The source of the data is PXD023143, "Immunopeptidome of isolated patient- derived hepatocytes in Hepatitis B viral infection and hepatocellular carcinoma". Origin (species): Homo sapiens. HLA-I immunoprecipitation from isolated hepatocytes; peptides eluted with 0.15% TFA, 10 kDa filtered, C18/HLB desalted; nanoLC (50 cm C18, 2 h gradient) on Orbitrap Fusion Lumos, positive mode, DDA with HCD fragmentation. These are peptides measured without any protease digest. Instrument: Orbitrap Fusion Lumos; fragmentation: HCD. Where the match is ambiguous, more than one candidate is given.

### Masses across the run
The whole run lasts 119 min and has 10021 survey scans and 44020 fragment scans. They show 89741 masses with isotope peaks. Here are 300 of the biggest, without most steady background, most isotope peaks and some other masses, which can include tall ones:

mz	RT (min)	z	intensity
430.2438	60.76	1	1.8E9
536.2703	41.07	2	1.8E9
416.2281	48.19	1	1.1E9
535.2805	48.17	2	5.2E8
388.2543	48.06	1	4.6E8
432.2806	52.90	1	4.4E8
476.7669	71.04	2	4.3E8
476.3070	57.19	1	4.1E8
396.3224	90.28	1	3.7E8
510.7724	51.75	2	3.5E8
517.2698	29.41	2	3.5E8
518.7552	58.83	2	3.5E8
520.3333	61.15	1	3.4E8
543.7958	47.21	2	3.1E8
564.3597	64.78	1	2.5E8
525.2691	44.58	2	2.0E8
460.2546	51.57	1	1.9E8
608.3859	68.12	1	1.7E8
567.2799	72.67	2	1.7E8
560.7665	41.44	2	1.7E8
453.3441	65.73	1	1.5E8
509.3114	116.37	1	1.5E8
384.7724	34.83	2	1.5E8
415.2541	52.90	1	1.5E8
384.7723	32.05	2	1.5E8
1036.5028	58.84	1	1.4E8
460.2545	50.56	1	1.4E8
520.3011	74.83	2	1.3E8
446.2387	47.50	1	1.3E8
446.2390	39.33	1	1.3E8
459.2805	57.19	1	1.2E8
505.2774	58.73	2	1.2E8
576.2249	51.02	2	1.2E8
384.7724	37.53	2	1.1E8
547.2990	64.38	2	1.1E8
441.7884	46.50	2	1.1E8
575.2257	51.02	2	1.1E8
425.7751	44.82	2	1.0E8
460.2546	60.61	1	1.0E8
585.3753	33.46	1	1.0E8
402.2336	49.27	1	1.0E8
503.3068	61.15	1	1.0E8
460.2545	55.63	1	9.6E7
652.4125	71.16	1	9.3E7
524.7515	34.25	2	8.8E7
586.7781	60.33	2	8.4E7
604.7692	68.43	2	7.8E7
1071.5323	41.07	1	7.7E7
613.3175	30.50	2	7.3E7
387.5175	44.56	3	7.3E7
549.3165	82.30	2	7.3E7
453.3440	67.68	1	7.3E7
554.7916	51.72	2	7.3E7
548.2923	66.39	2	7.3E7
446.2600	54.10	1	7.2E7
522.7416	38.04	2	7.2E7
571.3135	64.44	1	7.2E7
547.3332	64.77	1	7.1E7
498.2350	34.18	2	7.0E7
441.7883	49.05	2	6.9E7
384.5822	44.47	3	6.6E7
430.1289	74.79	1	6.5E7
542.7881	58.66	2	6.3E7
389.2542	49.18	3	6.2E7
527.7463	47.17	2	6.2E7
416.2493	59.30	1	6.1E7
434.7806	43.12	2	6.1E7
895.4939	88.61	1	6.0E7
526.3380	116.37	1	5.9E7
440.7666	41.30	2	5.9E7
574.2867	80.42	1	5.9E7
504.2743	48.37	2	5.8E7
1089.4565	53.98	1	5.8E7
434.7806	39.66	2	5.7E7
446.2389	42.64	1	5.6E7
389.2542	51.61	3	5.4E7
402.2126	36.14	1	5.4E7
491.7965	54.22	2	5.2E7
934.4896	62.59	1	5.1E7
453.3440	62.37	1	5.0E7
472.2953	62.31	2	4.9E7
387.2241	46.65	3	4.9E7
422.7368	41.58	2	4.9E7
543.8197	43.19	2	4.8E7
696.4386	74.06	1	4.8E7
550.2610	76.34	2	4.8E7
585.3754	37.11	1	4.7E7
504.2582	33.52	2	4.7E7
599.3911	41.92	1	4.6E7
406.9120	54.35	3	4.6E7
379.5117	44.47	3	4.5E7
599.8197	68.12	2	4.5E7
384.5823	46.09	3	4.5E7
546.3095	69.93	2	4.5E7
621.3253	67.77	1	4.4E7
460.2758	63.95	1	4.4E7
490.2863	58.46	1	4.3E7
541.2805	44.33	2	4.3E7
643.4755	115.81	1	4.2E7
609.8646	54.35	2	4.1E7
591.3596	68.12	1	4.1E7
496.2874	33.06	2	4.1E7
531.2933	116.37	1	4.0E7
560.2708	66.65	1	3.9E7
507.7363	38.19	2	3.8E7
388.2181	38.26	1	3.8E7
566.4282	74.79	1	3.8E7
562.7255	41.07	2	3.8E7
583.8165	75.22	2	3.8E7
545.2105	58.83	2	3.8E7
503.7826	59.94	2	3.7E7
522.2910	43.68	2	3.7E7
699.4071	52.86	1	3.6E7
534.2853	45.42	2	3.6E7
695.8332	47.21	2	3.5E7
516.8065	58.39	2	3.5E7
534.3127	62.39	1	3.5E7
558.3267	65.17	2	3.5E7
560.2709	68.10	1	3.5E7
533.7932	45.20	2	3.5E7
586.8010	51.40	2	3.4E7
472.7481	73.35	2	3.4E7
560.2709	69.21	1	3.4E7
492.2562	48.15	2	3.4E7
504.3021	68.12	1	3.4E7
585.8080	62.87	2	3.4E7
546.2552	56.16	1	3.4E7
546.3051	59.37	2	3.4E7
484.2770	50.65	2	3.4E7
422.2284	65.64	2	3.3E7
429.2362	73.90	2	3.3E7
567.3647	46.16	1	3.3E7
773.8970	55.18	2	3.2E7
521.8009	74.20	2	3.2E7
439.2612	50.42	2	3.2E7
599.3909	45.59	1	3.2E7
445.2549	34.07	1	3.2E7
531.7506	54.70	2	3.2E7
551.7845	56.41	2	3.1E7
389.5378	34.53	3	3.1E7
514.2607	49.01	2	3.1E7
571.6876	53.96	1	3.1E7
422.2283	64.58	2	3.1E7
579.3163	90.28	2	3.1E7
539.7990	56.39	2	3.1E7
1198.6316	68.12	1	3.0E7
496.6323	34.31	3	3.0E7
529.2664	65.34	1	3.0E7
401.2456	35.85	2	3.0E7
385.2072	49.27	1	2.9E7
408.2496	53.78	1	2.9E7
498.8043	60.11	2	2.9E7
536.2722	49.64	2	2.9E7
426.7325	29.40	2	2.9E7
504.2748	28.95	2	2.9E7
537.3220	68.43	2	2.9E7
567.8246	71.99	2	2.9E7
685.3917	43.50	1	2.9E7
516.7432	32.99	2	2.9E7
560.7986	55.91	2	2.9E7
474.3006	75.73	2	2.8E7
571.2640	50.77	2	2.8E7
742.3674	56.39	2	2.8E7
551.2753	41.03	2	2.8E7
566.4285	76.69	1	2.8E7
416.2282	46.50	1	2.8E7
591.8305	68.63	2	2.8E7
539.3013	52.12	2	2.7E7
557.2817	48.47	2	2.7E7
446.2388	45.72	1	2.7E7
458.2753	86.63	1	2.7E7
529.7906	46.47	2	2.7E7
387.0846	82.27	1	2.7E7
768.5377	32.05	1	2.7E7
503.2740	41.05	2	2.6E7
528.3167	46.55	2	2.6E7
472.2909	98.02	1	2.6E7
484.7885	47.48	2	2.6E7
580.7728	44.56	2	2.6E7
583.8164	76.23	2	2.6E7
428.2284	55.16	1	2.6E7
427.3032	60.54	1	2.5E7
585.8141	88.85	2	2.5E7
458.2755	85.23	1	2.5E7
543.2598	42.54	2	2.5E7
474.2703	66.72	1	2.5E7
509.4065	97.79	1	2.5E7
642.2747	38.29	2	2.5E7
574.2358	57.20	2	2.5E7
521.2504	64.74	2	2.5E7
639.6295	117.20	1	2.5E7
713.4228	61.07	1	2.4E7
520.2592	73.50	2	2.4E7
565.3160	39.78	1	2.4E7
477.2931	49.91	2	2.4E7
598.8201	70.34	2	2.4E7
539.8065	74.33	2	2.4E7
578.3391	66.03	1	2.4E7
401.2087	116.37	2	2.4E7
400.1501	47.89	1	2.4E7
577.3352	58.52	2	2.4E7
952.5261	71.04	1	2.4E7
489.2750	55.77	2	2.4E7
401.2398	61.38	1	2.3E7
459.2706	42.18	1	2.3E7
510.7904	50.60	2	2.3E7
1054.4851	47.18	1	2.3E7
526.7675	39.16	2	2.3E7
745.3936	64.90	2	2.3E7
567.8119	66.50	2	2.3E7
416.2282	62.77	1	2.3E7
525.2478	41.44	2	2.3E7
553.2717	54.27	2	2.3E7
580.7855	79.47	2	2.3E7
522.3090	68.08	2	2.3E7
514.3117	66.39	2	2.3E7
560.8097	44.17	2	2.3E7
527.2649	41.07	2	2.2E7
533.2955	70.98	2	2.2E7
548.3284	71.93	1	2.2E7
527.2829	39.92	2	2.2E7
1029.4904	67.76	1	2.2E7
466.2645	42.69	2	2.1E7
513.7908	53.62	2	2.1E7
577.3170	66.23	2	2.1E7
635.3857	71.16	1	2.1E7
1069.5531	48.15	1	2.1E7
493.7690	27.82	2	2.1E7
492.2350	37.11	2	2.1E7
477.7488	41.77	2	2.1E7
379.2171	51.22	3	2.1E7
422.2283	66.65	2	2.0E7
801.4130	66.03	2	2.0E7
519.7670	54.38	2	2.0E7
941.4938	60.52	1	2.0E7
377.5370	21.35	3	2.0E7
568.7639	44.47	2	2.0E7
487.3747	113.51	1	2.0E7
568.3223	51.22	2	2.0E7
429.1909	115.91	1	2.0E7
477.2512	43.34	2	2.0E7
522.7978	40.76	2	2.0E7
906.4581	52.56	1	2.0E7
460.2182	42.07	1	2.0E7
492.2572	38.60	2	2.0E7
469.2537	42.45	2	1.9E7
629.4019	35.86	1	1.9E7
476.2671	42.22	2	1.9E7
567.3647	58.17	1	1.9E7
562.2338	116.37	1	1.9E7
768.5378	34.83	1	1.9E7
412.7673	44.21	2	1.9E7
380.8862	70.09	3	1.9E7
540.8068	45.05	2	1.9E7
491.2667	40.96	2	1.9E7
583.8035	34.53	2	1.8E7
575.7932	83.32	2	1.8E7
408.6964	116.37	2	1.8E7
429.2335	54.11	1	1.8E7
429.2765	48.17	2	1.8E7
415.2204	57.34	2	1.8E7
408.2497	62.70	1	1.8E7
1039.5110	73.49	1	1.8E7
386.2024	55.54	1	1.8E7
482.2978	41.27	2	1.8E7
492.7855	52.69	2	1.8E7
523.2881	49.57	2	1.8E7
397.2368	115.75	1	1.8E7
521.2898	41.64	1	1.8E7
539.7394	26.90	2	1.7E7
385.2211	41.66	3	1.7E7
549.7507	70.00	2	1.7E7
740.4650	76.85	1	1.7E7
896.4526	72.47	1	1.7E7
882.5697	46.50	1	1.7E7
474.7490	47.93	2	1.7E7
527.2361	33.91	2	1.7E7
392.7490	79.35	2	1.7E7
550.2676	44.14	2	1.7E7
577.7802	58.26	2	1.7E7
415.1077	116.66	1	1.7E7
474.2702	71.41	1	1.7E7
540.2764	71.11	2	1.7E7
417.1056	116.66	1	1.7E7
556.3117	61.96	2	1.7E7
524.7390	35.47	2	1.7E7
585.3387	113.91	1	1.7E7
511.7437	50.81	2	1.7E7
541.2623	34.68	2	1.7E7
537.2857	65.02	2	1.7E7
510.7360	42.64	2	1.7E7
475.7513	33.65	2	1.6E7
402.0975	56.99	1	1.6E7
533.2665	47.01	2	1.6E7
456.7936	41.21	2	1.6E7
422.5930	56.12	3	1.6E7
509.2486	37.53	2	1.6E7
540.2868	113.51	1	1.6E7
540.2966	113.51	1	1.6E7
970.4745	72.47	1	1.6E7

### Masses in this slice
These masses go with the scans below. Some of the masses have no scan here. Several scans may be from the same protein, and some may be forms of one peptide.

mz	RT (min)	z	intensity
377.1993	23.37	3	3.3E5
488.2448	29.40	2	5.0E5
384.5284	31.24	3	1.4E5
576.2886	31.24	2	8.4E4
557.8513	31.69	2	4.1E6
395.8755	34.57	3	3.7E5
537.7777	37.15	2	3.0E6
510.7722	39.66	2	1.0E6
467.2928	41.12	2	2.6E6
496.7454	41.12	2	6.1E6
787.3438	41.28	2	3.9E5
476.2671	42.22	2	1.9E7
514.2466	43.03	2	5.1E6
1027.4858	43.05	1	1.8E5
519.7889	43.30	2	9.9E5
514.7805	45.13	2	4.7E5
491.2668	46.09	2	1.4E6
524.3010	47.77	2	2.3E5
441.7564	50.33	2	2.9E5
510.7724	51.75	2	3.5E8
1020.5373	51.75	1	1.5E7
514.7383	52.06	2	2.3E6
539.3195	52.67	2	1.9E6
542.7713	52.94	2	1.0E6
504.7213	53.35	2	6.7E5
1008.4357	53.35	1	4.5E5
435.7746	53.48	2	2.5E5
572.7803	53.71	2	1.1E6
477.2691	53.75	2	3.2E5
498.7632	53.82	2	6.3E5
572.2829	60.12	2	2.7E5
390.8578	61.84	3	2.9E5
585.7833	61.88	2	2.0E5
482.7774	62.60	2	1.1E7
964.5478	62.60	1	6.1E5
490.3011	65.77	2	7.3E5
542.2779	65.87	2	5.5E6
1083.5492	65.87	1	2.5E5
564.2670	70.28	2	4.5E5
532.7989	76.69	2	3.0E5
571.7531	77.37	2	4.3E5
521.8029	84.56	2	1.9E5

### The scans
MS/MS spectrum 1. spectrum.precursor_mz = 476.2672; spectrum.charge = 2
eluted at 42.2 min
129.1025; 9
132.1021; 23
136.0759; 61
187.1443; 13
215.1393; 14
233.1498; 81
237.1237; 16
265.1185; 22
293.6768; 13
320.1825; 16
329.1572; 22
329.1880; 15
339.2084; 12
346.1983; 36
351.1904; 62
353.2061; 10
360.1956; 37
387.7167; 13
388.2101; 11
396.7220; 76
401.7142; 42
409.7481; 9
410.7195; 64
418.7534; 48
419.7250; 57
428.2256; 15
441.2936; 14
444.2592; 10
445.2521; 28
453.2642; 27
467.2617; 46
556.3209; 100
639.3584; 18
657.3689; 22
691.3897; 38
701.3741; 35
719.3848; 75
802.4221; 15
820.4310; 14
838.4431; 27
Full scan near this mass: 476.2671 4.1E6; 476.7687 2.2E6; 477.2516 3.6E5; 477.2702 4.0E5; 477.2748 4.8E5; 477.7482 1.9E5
Assignments:
132.1021,y1
233.1498,y2
418.7534,y7²⁺
329.1572,b3
428.2256,b4
556.3209,b5
719.3848,b6
360.1956,b6²⁺
820.4310,b7
410.7195,b7²⁺
215.1393,y2-H2O
409.7481,y7-H2O²⁺
701.3741,b6-H2O
351.1904,b6-H2O²⁺
802.4221,b7-H2O
401.7142,b7-H2O²⁺
691.3897,a6
467.2617,precursor-H2O²⁺
237.1237,internal-YT-CO
265.1185,internal-YT
441.2936,internal-GRVK
136.0759,immonium Y
Likeliest peptide: DGRVKYTL
Reliability: 0.99

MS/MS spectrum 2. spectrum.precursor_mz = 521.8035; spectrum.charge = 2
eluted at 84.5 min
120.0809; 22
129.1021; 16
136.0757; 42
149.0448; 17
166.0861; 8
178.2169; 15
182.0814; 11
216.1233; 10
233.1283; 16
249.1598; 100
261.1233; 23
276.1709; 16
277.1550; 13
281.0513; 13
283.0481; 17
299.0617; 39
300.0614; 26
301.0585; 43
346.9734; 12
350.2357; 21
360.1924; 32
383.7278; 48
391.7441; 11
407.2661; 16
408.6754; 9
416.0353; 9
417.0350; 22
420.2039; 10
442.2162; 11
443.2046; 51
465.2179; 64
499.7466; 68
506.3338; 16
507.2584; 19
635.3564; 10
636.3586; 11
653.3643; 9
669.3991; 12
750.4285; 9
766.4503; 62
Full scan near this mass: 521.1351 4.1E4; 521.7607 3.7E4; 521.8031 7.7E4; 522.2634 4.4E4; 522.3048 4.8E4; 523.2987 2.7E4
Assignments:
407.2661,y3
506.3338,y4
669.3991,y5
766.4503,y6
383.7278,y6²⁺
277.1550,b2
249.1598,a2
360.1924,internal-PYV
507.2584,internal-PYVF
635.3564,internal-PYVFK
120.0809,immonium F
136.0757,immonium Y
Likeliest peptide: YIPYVFKL
Reliability: 0.90

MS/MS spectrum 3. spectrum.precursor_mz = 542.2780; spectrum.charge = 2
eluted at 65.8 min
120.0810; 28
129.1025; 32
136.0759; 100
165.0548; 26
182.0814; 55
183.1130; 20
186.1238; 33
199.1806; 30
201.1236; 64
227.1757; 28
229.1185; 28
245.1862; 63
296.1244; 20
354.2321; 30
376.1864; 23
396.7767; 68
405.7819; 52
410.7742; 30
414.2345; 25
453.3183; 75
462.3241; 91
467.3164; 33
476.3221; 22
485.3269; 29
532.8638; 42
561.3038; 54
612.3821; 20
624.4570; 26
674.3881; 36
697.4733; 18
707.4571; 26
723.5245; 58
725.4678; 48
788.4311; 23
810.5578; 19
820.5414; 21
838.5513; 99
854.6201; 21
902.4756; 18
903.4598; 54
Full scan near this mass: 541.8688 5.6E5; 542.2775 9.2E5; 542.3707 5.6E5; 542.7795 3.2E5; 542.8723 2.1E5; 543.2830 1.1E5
Assignments:
182.0814,y1
296.1244,y2
186.1238,b2
414.2345,b4
561.3038,b5
674.3881,b6
788.4311,b7
902.4756,b8
376.1864,internal-IDF
120.0810,immonium F
136.0759,immonium Y
Likeliest peptide: GKIDFLNNY
Reliability: 0.99
Probable co-eluting peptide: EVVRKILLL [z=2] - b2 229.1185, y2 245.1862, b5 612.3821, b6 725.4678, b7 838.5513, y7 854.6201

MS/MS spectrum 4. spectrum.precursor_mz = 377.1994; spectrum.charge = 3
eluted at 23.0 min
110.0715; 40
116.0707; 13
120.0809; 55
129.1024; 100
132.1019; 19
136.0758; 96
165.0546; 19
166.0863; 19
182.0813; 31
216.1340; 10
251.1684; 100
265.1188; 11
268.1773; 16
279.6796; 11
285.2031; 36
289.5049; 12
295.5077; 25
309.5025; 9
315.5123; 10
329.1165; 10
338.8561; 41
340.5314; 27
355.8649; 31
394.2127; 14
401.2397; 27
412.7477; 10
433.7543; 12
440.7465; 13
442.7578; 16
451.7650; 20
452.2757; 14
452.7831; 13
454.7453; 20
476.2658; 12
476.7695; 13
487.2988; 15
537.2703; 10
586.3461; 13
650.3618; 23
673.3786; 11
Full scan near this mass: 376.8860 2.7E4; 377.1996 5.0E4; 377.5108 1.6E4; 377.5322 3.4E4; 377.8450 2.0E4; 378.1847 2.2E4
Assignments:
182.0813,y1
329.1165,y2
285.2031,b2
586.3461,b5
673.3786,b6
401.2397,b7²⁺
265.1188,y2-CH4SO
537.2703,y5-CH4SO
268.1773,b2-NH3
355.8649,precursor-CH4SO³⁺
120.0809,immonium F
136.0758,immonium Y
Likeliest peptide: RKPFGSKM(ox)Y
Reliability: 0.99

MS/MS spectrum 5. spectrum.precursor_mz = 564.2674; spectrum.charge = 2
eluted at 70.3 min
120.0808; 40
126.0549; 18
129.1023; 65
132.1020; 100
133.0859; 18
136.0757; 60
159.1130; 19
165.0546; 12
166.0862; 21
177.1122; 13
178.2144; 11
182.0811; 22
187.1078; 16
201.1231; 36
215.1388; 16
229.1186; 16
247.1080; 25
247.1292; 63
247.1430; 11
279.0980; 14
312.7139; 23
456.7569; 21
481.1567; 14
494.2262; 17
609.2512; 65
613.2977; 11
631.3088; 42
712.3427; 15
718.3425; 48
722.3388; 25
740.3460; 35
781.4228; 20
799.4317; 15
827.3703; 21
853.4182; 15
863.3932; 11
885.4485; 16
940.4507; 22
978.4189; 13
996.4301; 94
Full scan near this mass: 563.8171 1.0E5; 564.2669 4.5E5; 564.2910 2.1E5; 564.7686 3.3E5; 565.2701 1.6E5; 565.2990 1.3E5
Assignments:
132.1020,y1
247.1292,y2
740.3460,y6
631.3088,b5
718.3425,b6
996.4301,b8
229.1186,y2-H2O
722.3388,y6-H2O
613.2977,b5-H2O
863.3932,b7-H2O
978.4189,b8-H2O
247.1080,a2
279.0980,internal-YD
481.1567,internal-DSYD
494.2262,internal-KDSY
136.0757,immonium Y
Likeliest peptide: (pyro)-QYIKDSYDL
Reliability: 0.99

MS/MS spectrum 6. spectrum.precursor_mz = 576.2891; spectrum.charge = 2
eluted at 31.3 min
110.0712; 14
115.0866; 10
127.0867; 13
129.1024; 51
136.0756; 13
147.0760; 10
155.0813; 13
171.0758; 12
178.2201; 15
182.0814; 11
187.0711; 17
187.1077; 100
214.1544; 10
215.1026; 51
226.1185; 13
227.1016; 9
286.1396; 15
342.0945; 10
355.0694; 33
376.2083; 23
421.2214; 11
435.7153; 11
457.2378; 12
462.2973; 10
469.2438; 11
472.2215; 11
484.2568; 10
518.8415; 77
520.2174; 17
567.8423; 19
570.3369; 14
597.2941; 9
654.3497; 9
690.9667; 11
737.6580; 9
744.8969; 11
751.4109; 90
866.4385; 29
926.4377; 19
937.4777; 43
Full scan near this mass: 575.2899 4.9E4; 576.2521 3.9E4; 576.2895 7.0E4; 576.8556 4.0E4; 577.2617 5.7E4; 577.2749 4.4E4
Assignments:
182.0814,y1
751.4109,y6
376.2083,y6²⁺
866.4385,y7
937.4777,y8
469.2438,y8²⁺
215.1026,b2
286.1396,b3
187.1077,a2
187.0711,internal-AD
570.3369,internal-PSRTK
136.0756,immonium Y
Likeliest peptide: DVADPSRTKY
Reliability: 0.99

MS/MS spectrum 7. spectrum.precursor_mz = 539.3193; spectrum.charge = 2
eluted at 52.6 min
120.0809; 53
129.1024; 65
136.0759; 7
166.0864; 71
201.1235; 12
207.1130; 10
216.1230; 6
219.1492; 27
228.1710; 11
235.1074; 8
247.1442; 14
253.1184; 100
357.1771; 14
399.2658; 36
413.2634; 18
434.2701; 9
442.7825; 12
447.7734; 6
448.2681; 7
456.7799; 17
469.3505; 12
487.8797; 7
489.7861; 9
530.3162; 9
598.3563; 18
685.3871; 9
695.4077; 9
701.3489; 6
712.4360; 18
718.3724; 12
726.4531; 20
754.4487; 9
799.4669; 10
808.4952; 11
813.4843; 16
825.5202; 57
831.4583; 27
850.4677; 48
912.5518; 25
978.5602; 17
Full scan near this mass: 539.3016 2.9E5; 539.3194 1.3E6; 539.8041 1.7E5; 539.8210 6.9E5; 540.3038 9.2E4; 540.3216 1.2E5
Assignments:
166.0864,y1
253.1184,y2
850.4677,y7
978.5602,y8
489.7861,y8²⁺
228.1710,b2
469.3505,b4
712.4360,b6
825.5202,b7
413.2634,b7²⁺
912.5518,b8
456.7799,b8²⁺
235.1074,y2-H2O
695.4077,b6-NH3
808.4952,b7-NH3
447.7734,b8-H2O²⁺
448.2681,b8-NH3²⁺
530.3162,precursor-H2O²⁺
201.1235,internal-LS
357.1771,internal-LNE
120.0809,immonium F
Likeliest peptide: VKKLNELSF
Reliability: 0.99

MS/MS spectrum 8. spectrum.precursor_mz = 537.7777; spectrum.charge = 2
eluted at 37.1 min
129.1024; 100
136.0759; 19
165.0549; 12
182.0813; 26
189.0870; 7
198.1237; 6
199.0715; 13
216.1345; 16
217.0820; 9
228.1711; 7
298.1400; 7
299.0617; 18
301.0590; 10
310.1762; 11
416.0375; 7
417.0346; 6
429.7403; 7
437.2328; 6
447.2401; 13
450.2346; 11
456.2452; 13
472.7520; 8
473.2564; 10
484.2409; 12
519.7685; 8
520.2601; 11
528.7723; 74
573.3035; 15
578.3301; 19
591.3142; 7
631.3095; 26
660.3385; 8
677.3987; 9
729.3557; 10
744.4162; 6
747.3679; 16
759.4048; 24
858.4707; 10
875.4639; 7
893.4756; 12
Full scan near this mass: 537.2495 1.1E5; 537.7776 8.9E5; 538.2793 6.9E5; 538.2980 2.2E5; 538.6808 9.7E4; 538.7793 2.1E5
Assignments:
182.0813,y1
310.1762,y2
484.2409,y4
631.3095,y5
759.4048,y6
858.4707,y7
429.7403,y7²⁺
473.2564,y8²⁺
217.0820,b2
591.3142,b5
893.4756,b8
447.2401,b8²⁺
199.0715,b2-H2O
298.1400,b3-H2O
573.3035,b5-H2O
660.3385,b6-H2O
747.3679,b7-H2O
875.4639,b8-H2O
189.0870,a2
528.7723,precursor-H2O²⁺
198.1237,internal-SK-H2O
216.1345,internal-SK
228.1711,internal-VK
450.2346,internal-KFSS
136.0759,immonium Y
Likeliest peptide: ESVKFSSKY
Reliability: 0.99

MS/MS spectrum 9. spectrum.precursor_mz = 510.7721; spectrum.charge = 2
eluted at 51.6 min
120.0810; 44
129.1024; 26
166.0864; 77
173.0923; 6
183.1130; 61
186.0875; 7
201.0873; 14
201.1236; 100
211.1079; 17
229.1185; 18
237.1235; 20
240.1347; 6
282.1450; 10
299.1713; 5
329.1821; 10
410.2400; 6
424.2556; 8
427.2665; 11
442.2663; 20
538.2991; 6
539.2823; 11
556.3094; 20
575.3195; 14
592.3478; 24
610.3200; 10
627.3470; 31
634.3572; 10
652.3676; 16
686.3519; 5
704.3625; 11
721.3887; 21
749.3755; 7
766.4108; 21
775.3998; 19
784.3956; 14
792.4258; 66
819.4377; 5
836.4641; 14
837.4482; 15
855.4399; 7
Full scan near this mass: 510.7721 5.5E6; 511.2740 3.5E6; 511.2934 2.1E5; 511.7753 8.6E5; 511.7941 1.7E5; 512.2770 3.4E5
Assignments:
166.0864,y1
237.1235,y2
592.3478,y5
721.3887,y6
792.4258,y7
229.1185,b2
575.3195,y5-NH3
704.3625,y6-NH3
775.3998,y7-NH3
211.1079,b2-H2O
282.1450,b3-H2O
539.2823,b5-H2O
652.3676,b6-H2O
766.4108,b7-H2O
837.4482,b8-H2O
201.1236,a2
173.0923,internal-AE-CO
186.0875,internal-NA
201.0873,internal-AE
299.1713,internal-INA
329.1821,internal-AEK
427.2665,internal-KINA
442.2663,internal-AEKI
120.0810,immonium F
Likeliest peptide: EVAEKINAF
Reliability: 0.99

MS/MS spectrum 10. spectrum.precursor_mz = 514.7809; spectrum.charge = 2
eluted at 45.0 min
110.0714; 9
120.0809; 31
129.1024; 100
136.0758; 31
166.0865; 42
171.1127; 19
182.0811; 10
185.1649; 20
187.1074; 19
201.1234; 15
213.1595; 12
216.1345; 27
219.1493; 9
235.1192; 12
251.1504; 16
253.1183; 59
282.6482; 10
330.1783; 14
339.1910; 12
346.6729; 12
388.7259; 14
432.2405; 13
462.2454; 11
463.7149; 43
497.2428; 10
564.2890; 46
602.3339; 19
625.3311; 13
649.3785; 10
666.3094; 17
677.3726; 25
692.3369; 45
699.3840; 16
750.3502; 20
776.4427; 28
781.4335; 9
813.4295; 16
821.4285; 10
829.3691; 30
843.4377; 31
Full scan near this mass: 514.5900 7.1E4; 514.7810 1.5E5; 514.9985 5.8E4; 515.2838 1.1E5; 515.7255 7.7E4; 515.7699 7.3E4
Assignments:
166.0865,y1
253.1183,y2
602.3339,y5
699.3840,y6
813.4295,y7
216.1345,b2
330.1783,b3
564.2890,b5
282.6482,b5²⁺
677.3726,b6
339.1910,b6²⁺
776.4427,b7
388.7259,b7²⁺
432.2405,b8²⁺
649.3785,a6
185.1649,internal-IV-CO
187.1074,internal-VS
213.1595,internal-IV
235.1192,internal-PH
251.1504,internal-HI
462.2454,internal-NPHI
110.0714,immonium H
120.0809,immonium F
Likeliest peptide: SKNPHIVSF
Reliability: 0.99

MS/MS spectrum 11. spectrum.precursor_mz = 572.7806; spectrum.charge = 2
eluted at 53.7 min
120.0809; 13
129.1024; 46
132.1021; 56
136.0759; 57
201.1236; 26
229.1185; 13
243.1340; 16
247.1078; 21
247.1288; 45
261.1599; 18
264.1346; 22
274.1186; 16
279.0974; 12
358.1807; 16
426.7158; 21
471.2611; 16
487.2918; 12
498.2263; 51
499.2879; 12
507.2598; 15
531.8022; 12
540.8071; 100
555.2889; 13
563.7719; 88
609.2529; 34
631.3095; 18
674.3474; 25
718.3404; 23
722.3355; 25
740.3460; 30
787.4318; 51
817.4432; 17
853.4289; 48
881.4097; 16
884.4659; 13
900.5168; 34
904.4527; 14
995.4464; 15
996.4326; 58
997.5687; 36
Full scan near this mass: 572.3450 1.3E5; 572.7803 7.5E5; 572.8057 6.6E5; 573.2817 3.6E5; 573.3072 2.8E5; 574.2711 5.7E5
Compared with scan 5, this peptide measures about 17.03 Da heavier. The peaks in common include that scan's y1, y2 and y6.
Assignments:
132.1021,y1
247.1288,y2
740.3460,y6
853.4289,y7
229.1185,y2-H2O
722.3355,y6-H2O
274.1186,b2-H2O
631.3095,b5-NH3
718.3404,b6-NH3
881.4097,b7-NH3
995.4464,b8-H2O
996.4326,b8-NH3
498.2263,b8-H2O²⁺
264.1346,a2
563.7719,precursor-H2O²⁺
279.0974,internal-YD
136.0759,immonium Y
Likeliest peptide: QYIKDSYDL
Reliability: 0.99
Probable co-eluting peptide: M(ox)PLLRQEEL [z=2] - b3 358.1807, b4 471.2611, y5 674.3474, y6 787.4318, b7 884.4659, y7 900.5168, y8 997.5687

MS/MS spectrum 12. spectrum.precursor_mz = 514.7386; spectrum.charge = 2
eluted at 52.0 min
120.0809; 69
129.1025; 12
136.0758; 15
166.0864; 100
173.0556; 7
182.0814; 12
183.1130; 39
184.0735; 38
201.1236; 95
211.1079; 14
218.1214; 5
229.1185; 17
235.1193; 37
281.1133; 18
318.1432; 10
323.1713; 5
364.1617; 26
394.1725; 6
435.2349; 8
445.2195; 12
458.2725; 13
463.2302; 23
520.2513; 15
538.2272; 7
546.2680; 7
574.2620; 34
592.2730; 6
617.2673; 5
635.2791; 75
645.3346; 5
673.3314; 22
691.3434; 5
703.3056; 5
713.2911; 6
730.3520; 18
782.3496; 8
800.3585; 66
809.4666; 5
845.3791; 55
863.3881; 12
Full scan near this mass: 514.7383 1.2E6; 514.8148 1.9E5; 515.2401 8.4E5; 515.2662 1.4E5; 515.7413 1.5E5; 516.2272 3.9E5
Assignments:
166.0864,y1
281.1133,y2
703.3056,y6
800.3585,y7
229.1185,b2
463.2302,b4
592.2730,b5
691.3434,b6
863.3881,b8
782.3496,y7-H2O
211.1079,b2-H2O
445.2195,b4-H2O
574.2620,b5-H2O
673.3314,b6-H2O
730.3520,b7-H2O
845.3791,b8-H2O
201.1236,a2
435.2349,a4
173.0556,internal-GD
235.1193,internal-PH
364.1617,internal-PHE
520.2513,internal-PHEVG
635.2791,internal-PHEVGD
120.0809,immonium F
Likeliest peptide: EVPHEVGDF
Reliability: 0.99

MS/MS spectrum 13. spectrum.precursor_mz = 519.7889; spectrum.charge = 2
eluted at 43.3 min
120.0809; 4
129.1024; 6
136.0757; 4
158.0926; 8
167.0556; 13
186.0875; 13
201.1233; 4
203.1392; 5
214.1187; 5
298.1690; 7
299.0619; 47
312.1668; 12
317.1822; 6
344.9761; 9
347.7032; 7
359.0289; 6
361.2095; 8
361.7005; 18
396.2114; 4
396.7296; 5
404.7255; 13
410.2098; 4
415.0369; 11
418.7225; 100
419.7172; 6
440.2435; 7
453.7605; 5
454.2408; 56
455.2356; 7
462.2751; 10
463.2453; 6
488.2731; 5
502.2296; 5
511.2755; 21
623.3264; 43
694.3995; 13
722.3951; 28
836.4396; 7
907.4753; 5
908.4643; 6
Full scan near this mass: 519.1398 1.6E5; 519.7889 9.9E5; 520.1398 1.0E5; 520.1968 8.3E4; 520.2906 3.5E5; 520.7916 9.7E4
Assignments:
203.1392,y2
317.1822,y3
462.2751,y8²⁺
623.3264,b5
312.1668,b5²⁺
722.3951,b6
361.7005,b6²⁺
836.4396,b7
418.7225,b7²⁺
907.4753,b8
454.2408,b8²⁺
396.7296,y7-H2O²⁺
453.7605,y8-NH3²⁺
410.2098,b7-NH3²⁺
201.1233,a2
694.3995,a6
511.2755,precursor-NH3²⁺
158.0926,internal-NA-CO
186.0875,internal-NA
214.1187,internal-VN
Likeliest peptide: DLRTHVNAI
Reliability: 0.99

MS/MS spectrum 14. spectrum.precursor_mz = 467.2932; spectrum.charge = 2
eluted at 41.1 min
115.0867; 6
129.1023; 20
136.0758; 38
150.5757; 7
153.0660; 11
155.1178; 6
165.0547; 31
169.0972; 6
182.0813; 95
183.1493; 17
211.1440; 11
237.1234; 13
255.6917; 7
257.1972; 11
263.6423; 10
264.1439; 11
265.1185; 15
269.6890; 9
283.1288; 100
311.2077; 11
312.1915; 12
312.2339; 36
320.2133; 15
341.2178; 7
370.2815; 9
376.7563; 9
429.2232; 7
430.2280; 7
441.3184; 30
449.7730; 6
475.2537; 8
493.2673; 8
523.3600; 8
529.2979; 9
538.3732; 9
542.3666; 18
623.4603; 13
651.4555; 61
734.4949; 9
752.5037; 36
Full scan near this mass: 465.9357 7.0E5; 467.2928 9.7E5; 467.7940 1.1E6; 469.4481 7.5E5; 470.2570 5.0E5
Assignments:
182.0813,y1
283.1288,y2
493.2673,y4
257.1972,b2
370.2815,b3
441.3184,b4
538.3732,b5
269.6890,b5²⁺
651.4555,b6
752.5037,b7
376.7563,b7²⁺
265.1185,y2-H2O
475.2537,y4-H2O
734.4949,b7-H2O
623.4603,a6
169.0972,internal-AP
183.1493,internal-PI-CO
211.1440,internal-PI
312.1915,internal-PIT
136.0758,immonium Y
Likeliest peptide: KKLAPITY
Reliability: 0.99

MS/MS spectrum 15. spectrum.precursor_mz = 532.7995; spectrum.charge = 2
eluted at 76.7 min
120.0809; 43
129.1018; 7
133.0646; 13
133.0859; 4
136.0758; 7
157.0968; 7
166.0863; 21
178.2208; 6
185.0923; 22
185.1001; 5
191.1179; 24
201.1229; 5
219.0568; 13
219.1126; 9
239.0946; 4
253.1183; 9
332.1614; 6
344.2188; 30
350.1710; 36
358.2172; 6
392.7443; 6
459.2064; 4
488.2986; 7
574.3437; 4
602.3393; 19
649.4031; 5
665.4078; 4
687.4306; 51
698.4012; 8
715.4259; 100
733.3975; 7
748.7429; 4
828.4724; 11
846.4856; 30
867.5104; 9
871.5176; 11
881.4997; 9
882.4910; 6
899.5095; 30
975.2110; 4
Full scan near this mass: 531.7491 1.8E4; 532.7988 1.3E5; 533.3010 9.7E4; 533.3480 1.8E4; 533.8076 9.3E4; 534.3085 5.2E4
Assignments:
166.0863,y1
253.1183,y2
350.1710,y3
733.3975,y6
846.4856,y7
219.1126,b2
488.2986,b4
602.3393,b5
715.4259,b6
358.2172,b6²⁺
899.5095,b8
332.1614,y3-H2O
828.4724,y7-H2O
698.4012,b6-NH3
881.4997,b8-H2O
882.4910,b8-NH3
191.1179,a2
574.3437,a5
687.4306,a6
871.5176,a8
157.0968,internal-PS-CO
185.0923,internal-PS
120.0809,immonium F
Likeliest peptide: AFLRNLPSF
Reliability: 0.99

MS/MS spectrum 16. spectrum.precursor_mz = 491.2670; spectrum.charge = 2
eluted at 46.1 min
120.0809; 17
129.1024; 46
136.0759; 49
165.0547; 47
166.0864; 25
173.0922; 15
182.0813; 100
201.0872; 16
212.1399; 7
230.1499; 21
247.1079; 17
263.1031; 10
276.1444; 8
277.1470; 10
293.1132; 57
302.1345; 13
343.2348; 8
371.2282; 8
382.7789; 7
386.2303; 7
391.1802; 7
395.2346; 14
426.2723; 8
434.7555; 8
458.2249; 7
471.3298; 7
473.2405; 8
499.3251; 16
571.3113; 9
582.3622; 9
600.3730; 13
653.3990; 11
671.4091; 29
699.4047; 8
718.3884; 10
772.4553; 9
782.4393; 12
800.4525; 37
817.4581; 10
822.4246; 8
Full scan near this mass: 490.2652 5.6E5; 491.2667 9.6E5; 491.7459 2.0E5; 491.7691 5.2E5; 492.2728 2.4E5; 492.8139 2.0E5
Assignments:
182.0813,y1
230.1499,b2
343.2348,b3
499.3251,b5
600.3730,b6
671.4091,b7
800.4525,b8
293.1132,y2-H2O
212.1399,b2-H2O
582.3622,b6-H2O
653.3990,b7-H2O
782.4393,b8-H2O
471.3298,a5
772.4553,a8
173.0922,internal-TA
201.0872,internal-AE
302.1345,internal-TAE
371.2282,internal-LGVT
136.0759,immonium Y
Likeliest peptide: TKLGVTAEY
Reliability: 0.99

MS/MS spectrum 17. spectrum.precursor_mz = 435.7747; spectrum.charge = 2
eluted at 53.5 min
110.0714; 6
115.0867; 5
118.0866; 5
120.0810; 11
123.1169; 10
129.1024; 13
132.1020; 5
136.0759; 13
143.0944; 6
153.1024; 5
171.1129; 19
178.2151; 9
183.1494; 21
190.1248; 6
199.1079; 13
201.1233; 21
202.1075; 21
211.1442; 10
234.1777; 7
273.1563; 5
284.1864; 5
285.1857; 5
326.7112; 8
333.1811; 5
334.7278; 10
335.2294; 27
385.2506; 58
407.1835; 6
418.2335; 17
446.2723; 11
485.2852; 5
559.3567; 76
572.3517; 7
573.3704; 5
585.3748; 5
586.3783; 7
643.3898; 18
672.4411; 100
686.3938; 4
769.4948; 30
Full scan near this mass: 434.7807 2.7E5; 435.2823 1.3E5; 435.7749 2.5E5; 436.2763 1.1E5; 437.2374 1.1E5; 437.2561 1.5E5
Assignments:
118.0866,y1
446.2723,y4
559.3567,y5
672.4411,y6
769.4948,y7
385.2506,y7²⁺
199.1079,b2
326.7112,b6²⁺
201.1233,y2-H2O
171.1129,a2
183.1494,internal-PL-CO
211.1442,internal-PL
Likeliest peptide: TPLLRATV
Reliability: 0.95

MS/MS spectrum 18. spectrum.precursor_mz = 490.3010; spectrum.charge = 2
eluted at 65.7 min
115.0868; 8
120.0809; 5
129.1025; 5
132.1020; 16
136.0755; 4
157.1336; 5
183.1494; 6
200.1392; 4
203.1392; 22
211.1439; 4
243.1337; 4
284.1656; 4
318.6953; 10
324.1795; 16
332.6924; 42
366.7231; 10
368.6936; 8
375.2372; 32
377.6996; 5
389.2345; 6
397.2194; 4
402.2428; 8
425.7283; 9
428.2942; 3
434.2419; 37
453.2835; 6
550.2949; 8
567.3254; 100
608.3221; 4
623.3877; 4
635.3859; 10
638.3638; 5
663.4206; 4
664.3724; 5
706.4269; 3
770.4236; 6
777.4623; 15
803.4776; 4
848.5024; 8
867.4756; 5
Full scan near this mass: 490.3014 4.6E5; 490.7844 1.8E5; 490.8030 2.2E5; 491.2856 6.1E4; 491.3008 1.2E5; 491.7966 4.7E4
Assignments:
132.1020,y1
203.1392,y2
453.2835,b4
567.3254,b5
284.1656,b5²⁺
664.3724,b6
332.6924,b6²⁺
777.4623,b7
389.2345,b7²⁺
848.5024,b8
550.2949,b5-NH3
324.1795,b6-NH3²⁺
663.4206,internal-PKINPL
Likeliest peptide: NPKINPLAL
Reliability: 0.99
Probable co-eluting peptide: IPM(ox)IIHQL [z=2] - b2 211.1439, y3 397.2194, y5 623.3877, y6 770.4236, y7 867.4756

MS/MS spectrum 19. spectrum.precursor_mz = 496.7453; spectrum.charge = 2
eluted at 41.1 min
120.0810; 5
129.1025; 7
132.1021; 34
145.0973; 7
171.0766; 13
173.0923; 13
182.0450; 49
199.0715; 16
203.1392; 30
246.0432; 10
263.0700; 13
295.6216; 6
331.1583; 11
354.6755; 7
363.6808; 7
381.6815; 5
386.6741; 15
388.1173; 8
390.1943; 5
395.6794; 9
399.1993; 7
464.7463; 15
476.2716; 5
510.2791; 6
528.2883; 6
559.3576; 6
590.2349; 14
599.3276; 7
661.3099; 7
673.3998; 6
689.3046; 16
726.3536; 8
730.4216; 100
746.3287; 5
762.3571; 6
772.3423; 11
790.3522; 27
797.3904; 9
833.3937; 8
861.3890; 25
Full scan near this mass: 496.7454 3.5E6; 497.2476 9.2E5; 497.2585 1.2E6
Assignments:
132.1021,y1
203.1392,y2
559.3576,y5
673.3998,y6
730.4216,y7
263.0700,b2
590.2349,b5
295.6216,b5²⁺
689.3046,b6
790.3522,b7
395.6794,b7²⁺
861.3890,b8
199.0715,b2-CH4SO
726.3536,b7-CH4SO
772.3423,b7-H2O
386.6741,b7-H2O²⁺
797.3904,b8-CH4SO
661.3099,a6
762.3571,a7
833.3937,a8
464.7463,precursor-CH4SO²⁺
145.0973,internal-TA-CO
173.0923,internal-TA
Likeliest peptide: DM(ox)GNRVTAL
Reliability: 0.99

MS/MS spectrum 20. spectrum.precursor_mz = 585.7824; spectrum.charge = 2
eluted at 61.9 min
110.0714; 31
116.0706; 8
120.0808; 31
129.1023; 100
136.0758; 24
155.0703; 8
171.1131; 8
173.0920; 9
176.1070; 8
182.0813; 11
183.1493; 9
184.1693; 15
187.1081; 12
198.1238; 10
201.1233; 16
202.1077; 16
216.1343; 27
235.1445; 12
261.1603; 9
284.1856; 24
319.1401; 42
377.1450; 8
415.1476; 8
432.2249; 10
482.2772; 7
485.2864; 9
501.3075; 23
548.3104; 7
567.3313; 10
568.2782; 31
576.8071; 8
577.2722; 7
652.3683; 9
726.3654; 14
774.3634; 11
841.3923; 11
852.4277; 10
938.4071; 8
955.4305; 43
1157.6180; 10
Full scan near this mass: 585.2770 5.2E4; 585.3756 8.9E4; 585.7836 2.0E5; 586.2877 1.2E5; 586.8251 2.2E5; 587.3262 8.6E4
Assignments:
182.0813,y1
319.1401,y2
432.2249,y3
726.3654,y5
841.3923,y6
955.4305,y7
216.1343,b2
852.4277,b7
938.4071,y7-NH3
198.1238,b2-H2O
577.2722,precursor-NH3²⁺
261.1603,internal-FL
377.1450,internal-NDF
110.0714,immonium H
120.0808,immonium F
136.0758,immonium Y
Likeliest peptide: SKNDFFLHY
Reliability: 0.99

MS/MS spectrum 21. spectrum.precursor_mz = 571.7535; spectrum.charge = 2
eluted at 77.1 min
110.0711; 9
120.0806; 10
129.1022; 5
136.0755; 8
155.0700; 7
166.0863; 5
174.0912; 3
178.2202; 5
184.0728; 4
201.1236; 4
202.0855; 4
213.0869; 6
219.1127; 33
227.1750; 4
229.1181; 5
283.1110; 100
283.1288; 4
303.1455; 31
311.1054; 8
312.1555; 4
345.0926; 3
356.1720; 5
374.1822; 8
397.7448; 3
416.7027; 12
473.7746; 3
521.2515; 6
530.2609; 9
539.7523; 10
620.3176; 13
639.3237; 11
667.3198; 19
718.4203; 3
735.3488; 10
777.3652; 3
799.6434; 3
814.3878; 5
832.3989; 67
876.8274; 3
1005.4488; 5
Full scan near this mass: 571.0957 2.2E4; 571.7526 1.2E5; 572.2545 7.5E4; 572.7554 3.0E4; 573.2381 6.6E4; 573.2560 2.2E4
Assignments:
166.0863,y1
303.1455,y2
374.1822,y3
521.2515,y4
620.3176,y5
735.3488,y6
832.3989,y7
416.7027,y7²⁺
311.1054,b2
356.1720,y3-H2O
814.3878,y7-H2O
283.1110,a2
539.7523,precursor-CH4SO²⁺
213.0869,internal-PD
219.1127,internal-FA
312.1555,internal-PDV
530.2609,internal-PDVFA
667.3198,internal-PDVFAH
110.0711,immonium H
120.0806,immonium F
136.0755,immonium Y
Likeliest peptide: M(ox)YPDVFAHF
Reliability: 0.99

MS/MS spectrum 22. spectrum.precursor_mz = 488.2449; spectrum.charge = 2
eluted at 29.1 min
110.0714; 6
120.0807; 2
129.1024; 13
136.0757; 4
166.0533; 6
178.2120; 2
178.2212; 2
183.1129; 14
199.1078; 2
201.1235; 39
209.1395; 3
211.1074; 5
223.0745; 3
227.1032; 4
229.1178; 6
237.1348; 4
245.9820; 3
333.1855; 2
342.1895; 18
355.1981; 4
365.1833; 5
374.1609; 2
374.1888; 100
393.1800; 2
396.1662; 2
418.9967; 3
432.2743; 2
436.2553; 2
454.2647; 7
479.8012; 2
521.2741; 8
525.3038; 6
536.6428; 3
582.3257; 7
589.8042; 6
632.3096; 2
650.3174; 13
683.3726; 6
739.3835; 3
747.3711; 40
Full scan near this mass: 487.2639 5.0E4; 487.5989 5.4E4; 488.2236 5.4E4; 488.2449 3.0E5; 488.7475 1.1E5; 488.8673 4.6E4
Assignments:
166.0533,y1
223.0745,y2
393.1800,y4
521.2741,y5
650.3174,y6
747.3711,y7
374.1888,y7²⁺
229.1178,b2
632.3096,y6-H2O
683.3726,y7-CH4SO
342.1895,y7-CH4SO²⁺
365.1833,y7-H2O²⁺
211.1074,b2-H2O
201.1235,a2
199.1078,internal-PE-CO
227.1032,internal-PE
355.1981,internal-PEK
454.2647,internal-VPEK
525.3038,internal-PEKVA
582.3257,internal-PEKVAG
Likeliest peptide: EVPEKVAGM(ox)
Reliability: 0.99

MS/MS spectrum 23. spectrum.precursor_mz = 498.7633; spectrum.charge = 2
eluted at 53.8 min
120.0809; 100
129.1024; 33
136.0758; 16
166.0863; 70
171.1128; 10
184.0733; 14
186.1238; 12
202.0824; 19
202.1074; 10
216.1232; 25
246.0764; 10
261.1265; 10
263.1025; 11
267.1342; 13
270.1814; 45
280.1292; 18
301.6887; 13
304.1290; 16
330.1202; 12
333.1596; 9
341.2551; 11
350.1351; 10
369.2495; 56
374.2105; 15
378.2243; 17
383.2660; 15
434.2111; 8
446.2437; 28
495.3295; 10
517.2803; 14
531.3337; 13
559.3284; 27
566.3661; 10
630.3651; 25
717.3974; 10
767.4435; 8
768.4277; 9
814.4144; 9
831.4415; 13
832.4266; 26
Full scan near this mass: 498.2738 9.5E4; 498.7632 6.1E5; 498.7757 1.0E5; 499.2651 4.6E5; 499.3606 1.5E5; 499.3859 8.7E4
Assignments:
166.0863,y1
280.1292,y2
186.1238,b2
333.1596,b3
446.2437,b4
559.3284,b5
630.3651,b6
717.3974,b7
831.4415,b8
263.1025,y2-NH3
350.1351,y3-NH3
495.3295,b5-CH4SO
566.3661,b6-CH4SO
767.4435,b8-CH4SO
814.4144,b8-NH3
531.3337,a5
184.0733,internal-SN-H2O
202.0824,internal-SN
261.1265,internal-M(ox)I
374.2105,internal-M(ox)IL
120.0809,immonium F
Likeliest peptide: GKM(ox)ILASNF
Reliability: 0.99

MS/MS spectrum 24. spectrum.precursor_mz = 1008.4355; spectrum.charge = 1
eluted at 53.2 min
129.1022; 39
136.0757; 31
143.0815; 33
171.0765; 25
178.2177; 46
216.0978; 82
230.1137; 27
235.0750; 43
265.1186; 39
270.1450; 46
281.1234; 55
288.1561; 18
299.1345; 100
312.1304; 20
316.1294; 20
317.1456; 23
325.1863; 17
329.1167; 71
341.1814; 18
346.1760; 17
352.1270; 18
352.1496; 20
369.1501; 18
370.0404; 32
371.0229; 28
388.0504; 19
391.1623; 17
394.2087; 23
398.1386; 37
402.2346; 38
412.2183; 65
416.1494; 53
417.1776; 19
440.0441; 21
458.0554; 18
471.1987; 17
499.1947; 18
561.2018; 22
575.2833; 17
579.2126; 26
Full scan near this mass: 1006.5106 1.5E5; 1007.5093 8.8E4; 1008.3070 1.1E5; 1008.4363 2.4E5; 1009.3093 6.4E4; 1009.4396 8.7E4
Assignments:
329.1167,y2
416.1494,y3
579.2126,y4
143.0815,b2
230.1137,b3
317.1456,b4
265.1186,y2-CH4SO
352.1496,y3-CH4SO
398.1386,y3-H2O
561.2018,y4-H2O
299.1345,b4-H2O
412.2183,b5-H2O
575.2833,b6-H2O
270.1450,internal-SSI-H2O
288.1561,internal-SSI
136.0757,immonium Y
Likeliest peptide: AASSIYSM(ox)Y
Reliability: 0.99

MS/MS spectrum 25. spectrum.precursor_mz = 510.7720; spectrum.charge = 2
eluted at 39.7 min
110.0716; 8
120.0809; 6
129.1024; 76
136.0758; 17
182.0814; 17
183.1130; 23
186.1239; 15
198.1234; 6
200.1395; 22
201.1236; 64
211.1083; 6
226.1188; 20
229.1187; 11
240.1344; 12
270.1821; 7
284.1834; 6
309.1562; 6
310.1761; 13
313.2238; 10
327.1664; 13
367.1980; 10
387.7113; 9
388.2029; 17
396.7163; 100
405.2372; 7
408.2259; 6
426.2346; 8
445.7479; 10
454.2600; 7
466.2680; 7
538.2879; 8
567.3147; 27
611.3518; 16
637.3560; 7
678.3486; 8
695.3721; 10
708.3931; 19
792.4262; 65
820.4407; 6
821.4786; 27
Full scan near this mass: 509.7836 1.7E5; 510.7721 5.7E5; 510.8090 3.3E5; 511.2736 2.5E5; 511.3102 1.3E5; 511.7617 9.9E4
Assignments:
182.0814,y1
310.1761,y2
367.1980,y3
466.2680,y4
567.3147,y5
695.3721,y6
792.4262,y7
396.7163,y7²⁺
229.1187,b2
678.3486,y6-NH3
387.7113,y7-H2O²⁺
388.2029,y7-NH3²⁺
211.1083,b2-H2O
201.1236,a2
186.1239,internal-GK
198.1234,internal-PQ-CO
226.1188,internal-PQ
309.1562,internal-PQT-H2O
327.1664,internal-PQT
426.2346,internal-VPQT
611.3518,internal-PQTVGK
136.0758,immonium Y
Likeliest peptide: EVPQTVGKY
Reliability: 0.99

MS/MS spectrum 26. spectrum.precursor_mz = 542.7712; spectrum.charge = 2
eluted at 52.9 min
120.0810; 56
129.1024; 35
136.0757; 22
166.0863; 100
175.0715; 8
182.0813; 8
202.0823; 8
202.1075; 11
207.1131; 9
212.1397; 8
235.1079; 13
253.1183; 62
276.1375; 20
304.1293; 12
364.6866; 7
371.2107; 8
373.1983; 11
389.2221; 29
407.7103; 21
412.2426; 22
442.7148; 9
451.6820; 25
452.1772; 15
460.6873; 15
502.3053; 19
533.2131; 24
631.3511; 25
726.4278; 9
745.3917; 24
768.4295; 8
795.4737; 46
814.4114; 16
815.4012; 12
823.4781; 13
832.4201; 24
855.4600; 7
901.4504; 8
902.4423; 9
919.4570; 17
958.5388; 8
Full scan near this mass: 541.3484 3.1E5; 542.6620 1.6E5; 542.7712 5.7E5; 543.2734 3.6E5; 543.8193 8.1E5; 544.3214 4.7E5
Assignments:
166.0863,y1
253.1183,y2
276.1375,b2
389.2221,b3
502.3053,b4
631.3511,b5
745.3917,b6
373.1983,b6²⁺
832.4201,b7
919.4570,b8
235.1079,y2-H2O
212.1397,b2-CH4SO
371.2107,b3-H2O
364.6866,b6-NH3²⁺
768.4295,b7-CH4SO
814.4114,b7-H2O
815.4012,b7-NH3
407.7103,b7-H2O²⁺
855.4600,b8-CH4SO
901.4504,b8-H2O
175.0715,internal-SS
202.0823,internal-NS
120.0810,immonium F
Likeliest peptide: M(ox)KLLENSSF
Reliability: 0.99

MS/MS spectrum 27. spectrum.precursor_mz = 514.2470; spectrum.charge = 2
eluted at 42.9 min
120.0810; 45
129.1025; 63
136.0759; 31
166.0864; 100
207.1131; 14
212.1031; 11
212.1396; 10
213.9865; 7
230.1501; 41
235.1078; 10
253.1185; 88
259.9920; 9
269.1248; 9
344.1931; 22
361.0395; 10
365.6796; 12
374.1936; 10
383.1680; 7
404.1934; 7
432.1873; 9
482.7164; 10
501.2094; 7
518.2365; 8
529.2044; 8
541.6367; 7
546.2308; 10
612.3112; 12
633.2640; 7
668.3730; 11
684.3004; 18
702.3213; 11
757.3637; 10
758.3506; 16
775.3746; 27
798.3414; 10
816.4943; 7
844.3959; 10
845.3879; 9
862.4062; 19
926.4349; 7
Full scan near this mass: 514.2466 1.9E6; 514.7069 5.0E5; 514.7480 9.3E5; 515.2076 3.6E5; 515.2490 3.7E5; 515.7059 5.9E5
Assignments:
166.0864,y1
253.1185,y2
684.3004,y6
798.3414,y7
926.4349,y8
230.1501,b2
344.1931,b3
612.3112,b6
775.3746,b7
862.4062,b8
235.1078,y2-H2O
212.1396,b2-H2O
757.3637,b7-H2O
758.3506,b7-NH3
844.3959,b8-H2O
212.1031,internal-NP
269.1248,internal-PNG
383.1680,internal-NPNG
432.1873,internal-PNGY
120.0810,immonium F
136.0759,immonium Y
Likeliest peptide: TKNPNGYSF
Reliability: 0.99

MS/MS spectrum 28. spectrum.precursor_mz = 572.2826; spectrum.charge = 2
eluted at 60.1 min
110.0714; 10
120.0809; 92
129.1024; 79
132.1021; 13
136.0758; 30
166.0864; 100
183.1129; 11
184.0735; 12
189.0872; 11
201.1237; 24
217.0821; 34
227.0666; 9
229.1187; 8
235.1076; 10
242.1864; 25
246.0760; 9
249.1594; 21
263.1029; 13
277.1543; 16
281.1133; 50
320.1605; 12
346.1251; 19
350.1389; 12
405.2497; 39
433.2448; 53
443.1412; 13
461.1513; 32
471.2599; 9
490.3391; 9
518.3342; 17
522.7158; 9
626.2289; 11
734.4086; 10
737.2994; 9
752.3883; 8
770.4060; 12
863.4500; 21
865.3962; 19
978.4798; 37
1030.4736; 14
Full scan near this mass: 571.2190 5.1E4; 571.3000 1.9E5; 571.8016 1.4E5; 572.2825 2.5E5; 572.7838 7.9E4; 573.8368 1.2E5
Assignments:
166.0864,y1
281.1133,y2
626.2289,y5
1030.4736,y8
242.1864,b2
405.2497,b3
518.3342,b4
734.4086,b6
863.4500,b7
978.4798,b8
263.1029,y2-H2O
490.3391,a4
183.1129,internal-IS-H2O
189.0872,internal-SE-CO
201.1237,internal-IS
217.0821,internal-SE
249.1594,internal-YI-CO
277.1543,internal-YI
346.1251,internal-SEE
461.1513,internal-SEED
120.0809,immonium F
136.0758,immonium Y
Likeliest peptide: IKYISEEDF
Reliability: 0.99

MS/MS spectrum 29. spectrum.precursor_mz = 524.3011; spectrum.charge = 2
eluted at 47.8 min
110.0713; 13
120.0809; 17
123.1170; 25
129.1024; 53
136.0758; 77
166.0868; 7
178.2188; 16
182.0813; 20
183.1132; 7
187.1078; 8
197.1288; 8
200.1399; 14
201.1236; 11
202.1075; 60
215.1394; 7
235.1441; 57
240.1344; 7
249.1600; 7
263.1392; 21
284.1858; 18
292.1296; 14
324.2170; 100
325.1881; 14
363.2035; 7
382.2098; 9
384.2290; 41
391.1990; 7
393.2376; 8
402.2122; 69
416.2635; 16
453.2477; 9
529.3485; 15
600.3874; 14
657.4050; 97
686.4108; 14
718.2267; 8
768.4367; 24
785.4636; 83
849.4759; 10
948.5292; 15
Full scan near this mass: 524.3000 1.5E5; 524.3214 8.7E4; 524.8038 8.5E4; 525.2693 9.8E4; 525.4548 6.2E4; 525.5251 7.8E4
Assignments:
416.2635,y3
529.3485,y4
600.3874,y5
657.4050,y6
785.4636,y7
393.2376,y7²⁺
948.5292,y8
263.1392,b2
391.1990,b3
768.4367,y7-NH3
235.1441,a2
363.2035,a3
292.1296,internal-YQ
136.0758,immonium Y
Likeliest peptide: VYQGAIRQI
Reliability: 0.99

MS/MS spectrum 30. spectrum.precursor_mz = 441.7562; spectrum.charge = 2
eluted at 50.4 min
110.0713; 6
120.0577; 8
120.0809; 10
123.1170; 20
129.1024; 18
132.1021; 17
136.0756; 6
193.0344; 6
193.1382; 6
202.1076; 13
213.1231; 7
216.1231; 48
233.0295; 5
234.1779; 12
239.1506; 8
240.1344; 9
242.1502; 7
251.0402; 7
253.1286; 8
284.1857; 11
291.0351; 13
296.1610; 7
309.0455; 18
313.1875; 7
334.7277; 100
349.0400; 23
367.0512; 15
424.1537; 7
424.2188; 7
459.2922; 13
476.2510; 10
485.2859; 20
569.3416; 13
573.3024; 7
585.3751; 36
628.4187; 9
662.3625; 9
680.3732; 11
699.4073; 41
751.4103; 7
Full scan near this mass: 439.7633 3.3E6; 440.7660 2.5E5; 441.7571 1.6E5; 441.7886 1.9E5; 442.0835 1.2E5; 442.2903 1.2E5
Assignments:
132.1021,y1
459.2922,y4
296.1610,b3
424.2188,b4
680.3732,b6
751.4103,b7
313.1875,y3-H2O
662.3625,b6-H2O
Likeliest peptide: (pyro)-QALQKQAL
Reliability: 0.90

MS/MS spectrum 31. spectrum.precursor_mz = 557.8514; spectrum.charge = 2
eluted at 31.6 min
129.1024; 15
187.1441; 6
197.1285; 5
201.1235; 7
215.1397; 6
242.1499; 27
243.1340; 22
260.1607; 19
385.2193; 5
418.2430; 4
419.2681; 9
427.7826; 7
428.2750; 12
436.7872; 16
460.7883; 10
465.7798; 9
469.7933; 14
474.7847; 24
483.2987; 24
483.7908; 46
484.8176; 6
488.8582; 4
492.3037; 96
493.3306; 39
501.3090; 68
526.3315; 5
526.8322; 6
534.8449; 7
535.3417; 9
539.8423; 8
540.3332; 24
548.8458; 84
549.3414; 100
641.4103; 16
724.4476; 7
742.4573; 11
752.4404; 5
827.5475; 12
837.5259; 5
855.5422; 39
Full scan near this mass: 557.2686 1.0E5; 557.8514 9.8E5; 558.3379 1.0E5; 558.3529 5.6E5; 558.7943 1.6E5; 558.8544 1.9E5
Assignments:
260.1607,y2
493.3306,y8²⁺
385.2193,b3
641.4103,b5
742.4573,b6
855.5422,b7
428.2750,b7²⁺
492.3037,b8²⁺
242.1499,y2-H2O
243.1340,y2-NH3
484.8176,y8-NH3²⁺
724.4476,b6-H2O
837.5259,b7-H2O
419.2681,b7-H2O²⁺
483.2987,b8-H2O²⁺
483.7908,b8-NH3²⁺
201.1235,a2
827.5475,a7
548.8458,precursor-H2O²⁺
549.3414,precursor-NH3²⁺
187.1441,internal-TL-CO
197.1285,internal-TL-H2O
215.1397,internal-TL
Likeliest peptide: EVRKKTLQL
Reliability: 0.99

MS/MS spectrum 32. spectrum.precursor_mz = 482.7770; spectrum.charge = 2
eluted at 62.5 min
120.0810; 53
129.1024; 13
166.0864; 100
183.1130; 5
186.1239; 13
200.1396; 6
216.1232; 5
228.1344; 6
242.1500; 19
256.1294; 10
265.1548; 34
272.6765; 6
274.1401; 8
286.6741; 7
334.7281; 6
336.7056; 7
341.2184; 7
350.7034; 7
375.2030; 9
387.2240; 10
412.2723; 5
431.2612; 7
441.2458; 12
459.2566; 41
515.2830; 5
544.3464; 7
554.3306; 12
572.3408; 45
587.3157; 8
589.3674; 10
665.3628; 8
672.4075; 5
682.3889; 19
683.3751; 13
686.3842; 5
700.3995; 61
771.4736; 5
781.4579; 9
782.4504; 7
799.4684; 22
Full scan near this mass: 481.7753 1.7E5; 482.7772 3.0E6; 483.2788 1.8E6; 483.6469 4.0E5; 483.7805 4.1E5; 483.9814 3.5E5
Assignments:
166.0864,y1
265.1548,y2
186.1239,b2
459.2566,b5
572.3408,b6
286.6741,b6²⁺
700.3995,b7
350.7034,b7²⁺
799.4684,b8
375.2030,y3-H2O
256.1294,b3-NH3
441.2458,b5-H2O
554.3306,b6-H2O
682.3889,b7-H2O
683.3751,b7-NH3
781.4579,b8-H2O
431.2612,a5
544.3464,a6
672.4075,a7
771.4736,a8
200.1396,internal-QV-CO
228.1344,internal-QV
242.1500,internal-IQ
274.1401,internal-SSV
341.2184,internal-VIQ
387.2240,internal-SSVI
120.0810,immonium F
Likeliest peptide: GKSSVIQVF
Reliability: 0.99

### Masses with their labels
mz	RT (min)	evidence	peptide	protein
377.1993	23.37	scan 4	RKPFGSKM(ox)Y	CNOT1
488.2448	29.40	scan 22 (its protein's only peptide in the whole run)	EVPEKVAGM(ox)	ZFHX4 (rests on one peptide)
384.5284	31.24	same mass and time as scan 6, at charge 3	DVADPSRTKY	PC
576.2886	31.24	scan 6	DVADPSRTKY	PC
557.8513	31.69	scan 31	EVRKKTLQL	COPB1
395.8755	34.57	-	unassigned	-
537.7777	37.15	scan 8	ESVKFSSKY	APOB
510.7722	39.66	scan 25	EVPQTVGKY	TLR8
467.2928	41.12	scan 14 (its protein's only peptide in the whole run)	KKLAPITY	RAC2 (or a close relative) (rests on one peptide)
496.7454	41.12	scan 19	DM(ox)GNRVTAL	TMED3
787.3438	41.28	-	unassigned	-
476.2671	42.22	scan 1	DGRVKYTL	APOB
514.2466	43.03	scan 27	TKNPNGYSF	APOB
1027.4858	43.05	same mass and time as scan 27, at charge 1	TKNPNGYSF	APOB
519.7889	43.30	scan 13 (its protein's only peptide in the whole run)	DLRTHVNAI	AFAP1L1 (rests on one peptide)
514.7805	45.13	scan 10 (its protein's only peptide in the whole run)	SKNPHIVSF	IFT80 (rests on one peptide)
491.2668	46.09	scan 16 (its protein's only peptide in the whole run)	TKLGVTAEY	HEG1 (rests on one peptide)
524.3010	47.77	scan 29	VYQGAIRQI	APOB
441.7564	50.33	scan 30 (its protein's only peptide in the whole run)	(pyro)-QALQKQAL	G0S2 (rests on one peptide)
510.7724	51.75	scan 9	EVAEKINAF	APOB
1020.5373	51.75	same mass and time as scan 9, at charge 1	EVAEKINAF	APOB
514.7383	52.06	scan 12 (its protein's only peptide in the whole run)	EVPHEVGDF	SLC39A7 (rests on one peptide)
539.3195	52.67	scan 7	VKKLNELSF	APOB
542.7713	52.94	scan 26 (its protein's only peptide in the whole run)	M(ox)KLLENSSF	MAF1 (rests on one peptide)
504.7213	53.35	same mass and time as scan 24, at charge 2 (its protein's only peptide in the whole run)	AASSIYSM(ox)Y	TP53BP2 (rests on one peptide)
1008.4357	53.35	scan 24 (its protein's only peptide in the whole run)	AASSIYSM(ox)Y	TP53BP2 (rests on one peptide)
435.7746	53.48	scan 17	TPLLRATV	SEPTIN9
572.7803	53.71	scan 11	QYIKDSYDL	APOB
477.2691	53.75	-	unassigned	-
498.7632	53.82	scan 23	GKM(ox)ILASNF	ALDH1L1
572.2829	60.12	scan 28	IKYISEEDF	TLR8
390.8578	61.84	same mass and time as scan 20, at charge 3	SKNDFFLHY	APOB
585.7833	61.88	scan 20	SKNDFFLHY	APOB
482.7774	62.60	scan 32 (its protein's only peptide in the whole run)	GKSSVIQVF	DCAKD (rests on one peptide)
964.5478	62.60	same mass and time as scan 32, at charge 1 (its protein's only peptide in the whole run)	GKSSVIQVF	DCAKD (rests on one peptide)
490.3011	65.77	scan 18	NPKINPLAL	APOB
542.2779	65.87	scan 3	GKIDFLNNY	APOB
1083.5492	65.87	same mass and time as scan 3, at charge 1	GKIDFLNNY	APOB
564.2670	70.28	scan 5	(pyro)-QYIKDSYDL	APOB
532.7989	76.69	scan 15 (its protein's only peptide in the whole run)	AFLRNLPSF	NR0B2 (rests on one peptide)
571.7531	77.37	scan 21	M(ox)YPDVFAHF	PC
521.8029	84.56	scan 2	YIPYVFKL	APOB

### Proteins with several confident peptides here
- Scans 1, 2, 3, 5, 7, 8, 9, 11, 18, 20, 27 and 29: 11 peptides of Apolipoprotein B-100 (APOB, P04114). These scans cover residues 821-829, 1282-1289, 2183-2191, 2329-2337, 2401-2409, 2816-2824, 2826-2834, 3066-3074, 3711-3719, 4115-4123 and 4340-4347 of its 4563 residues.
- Scans 6 and 21: 2 peptides of Pyruvate carboxylase, mitochondrial (PC, P11498). These scans cover residues 709-718 and 1012-1020 of its 1178 residues.
- Scans 25 and 28: 2 peptides of Toll-like receptor 8 (TLR8, Q9NR97). These scans cover residues 56-64 and 234-242 of its 1041 residues.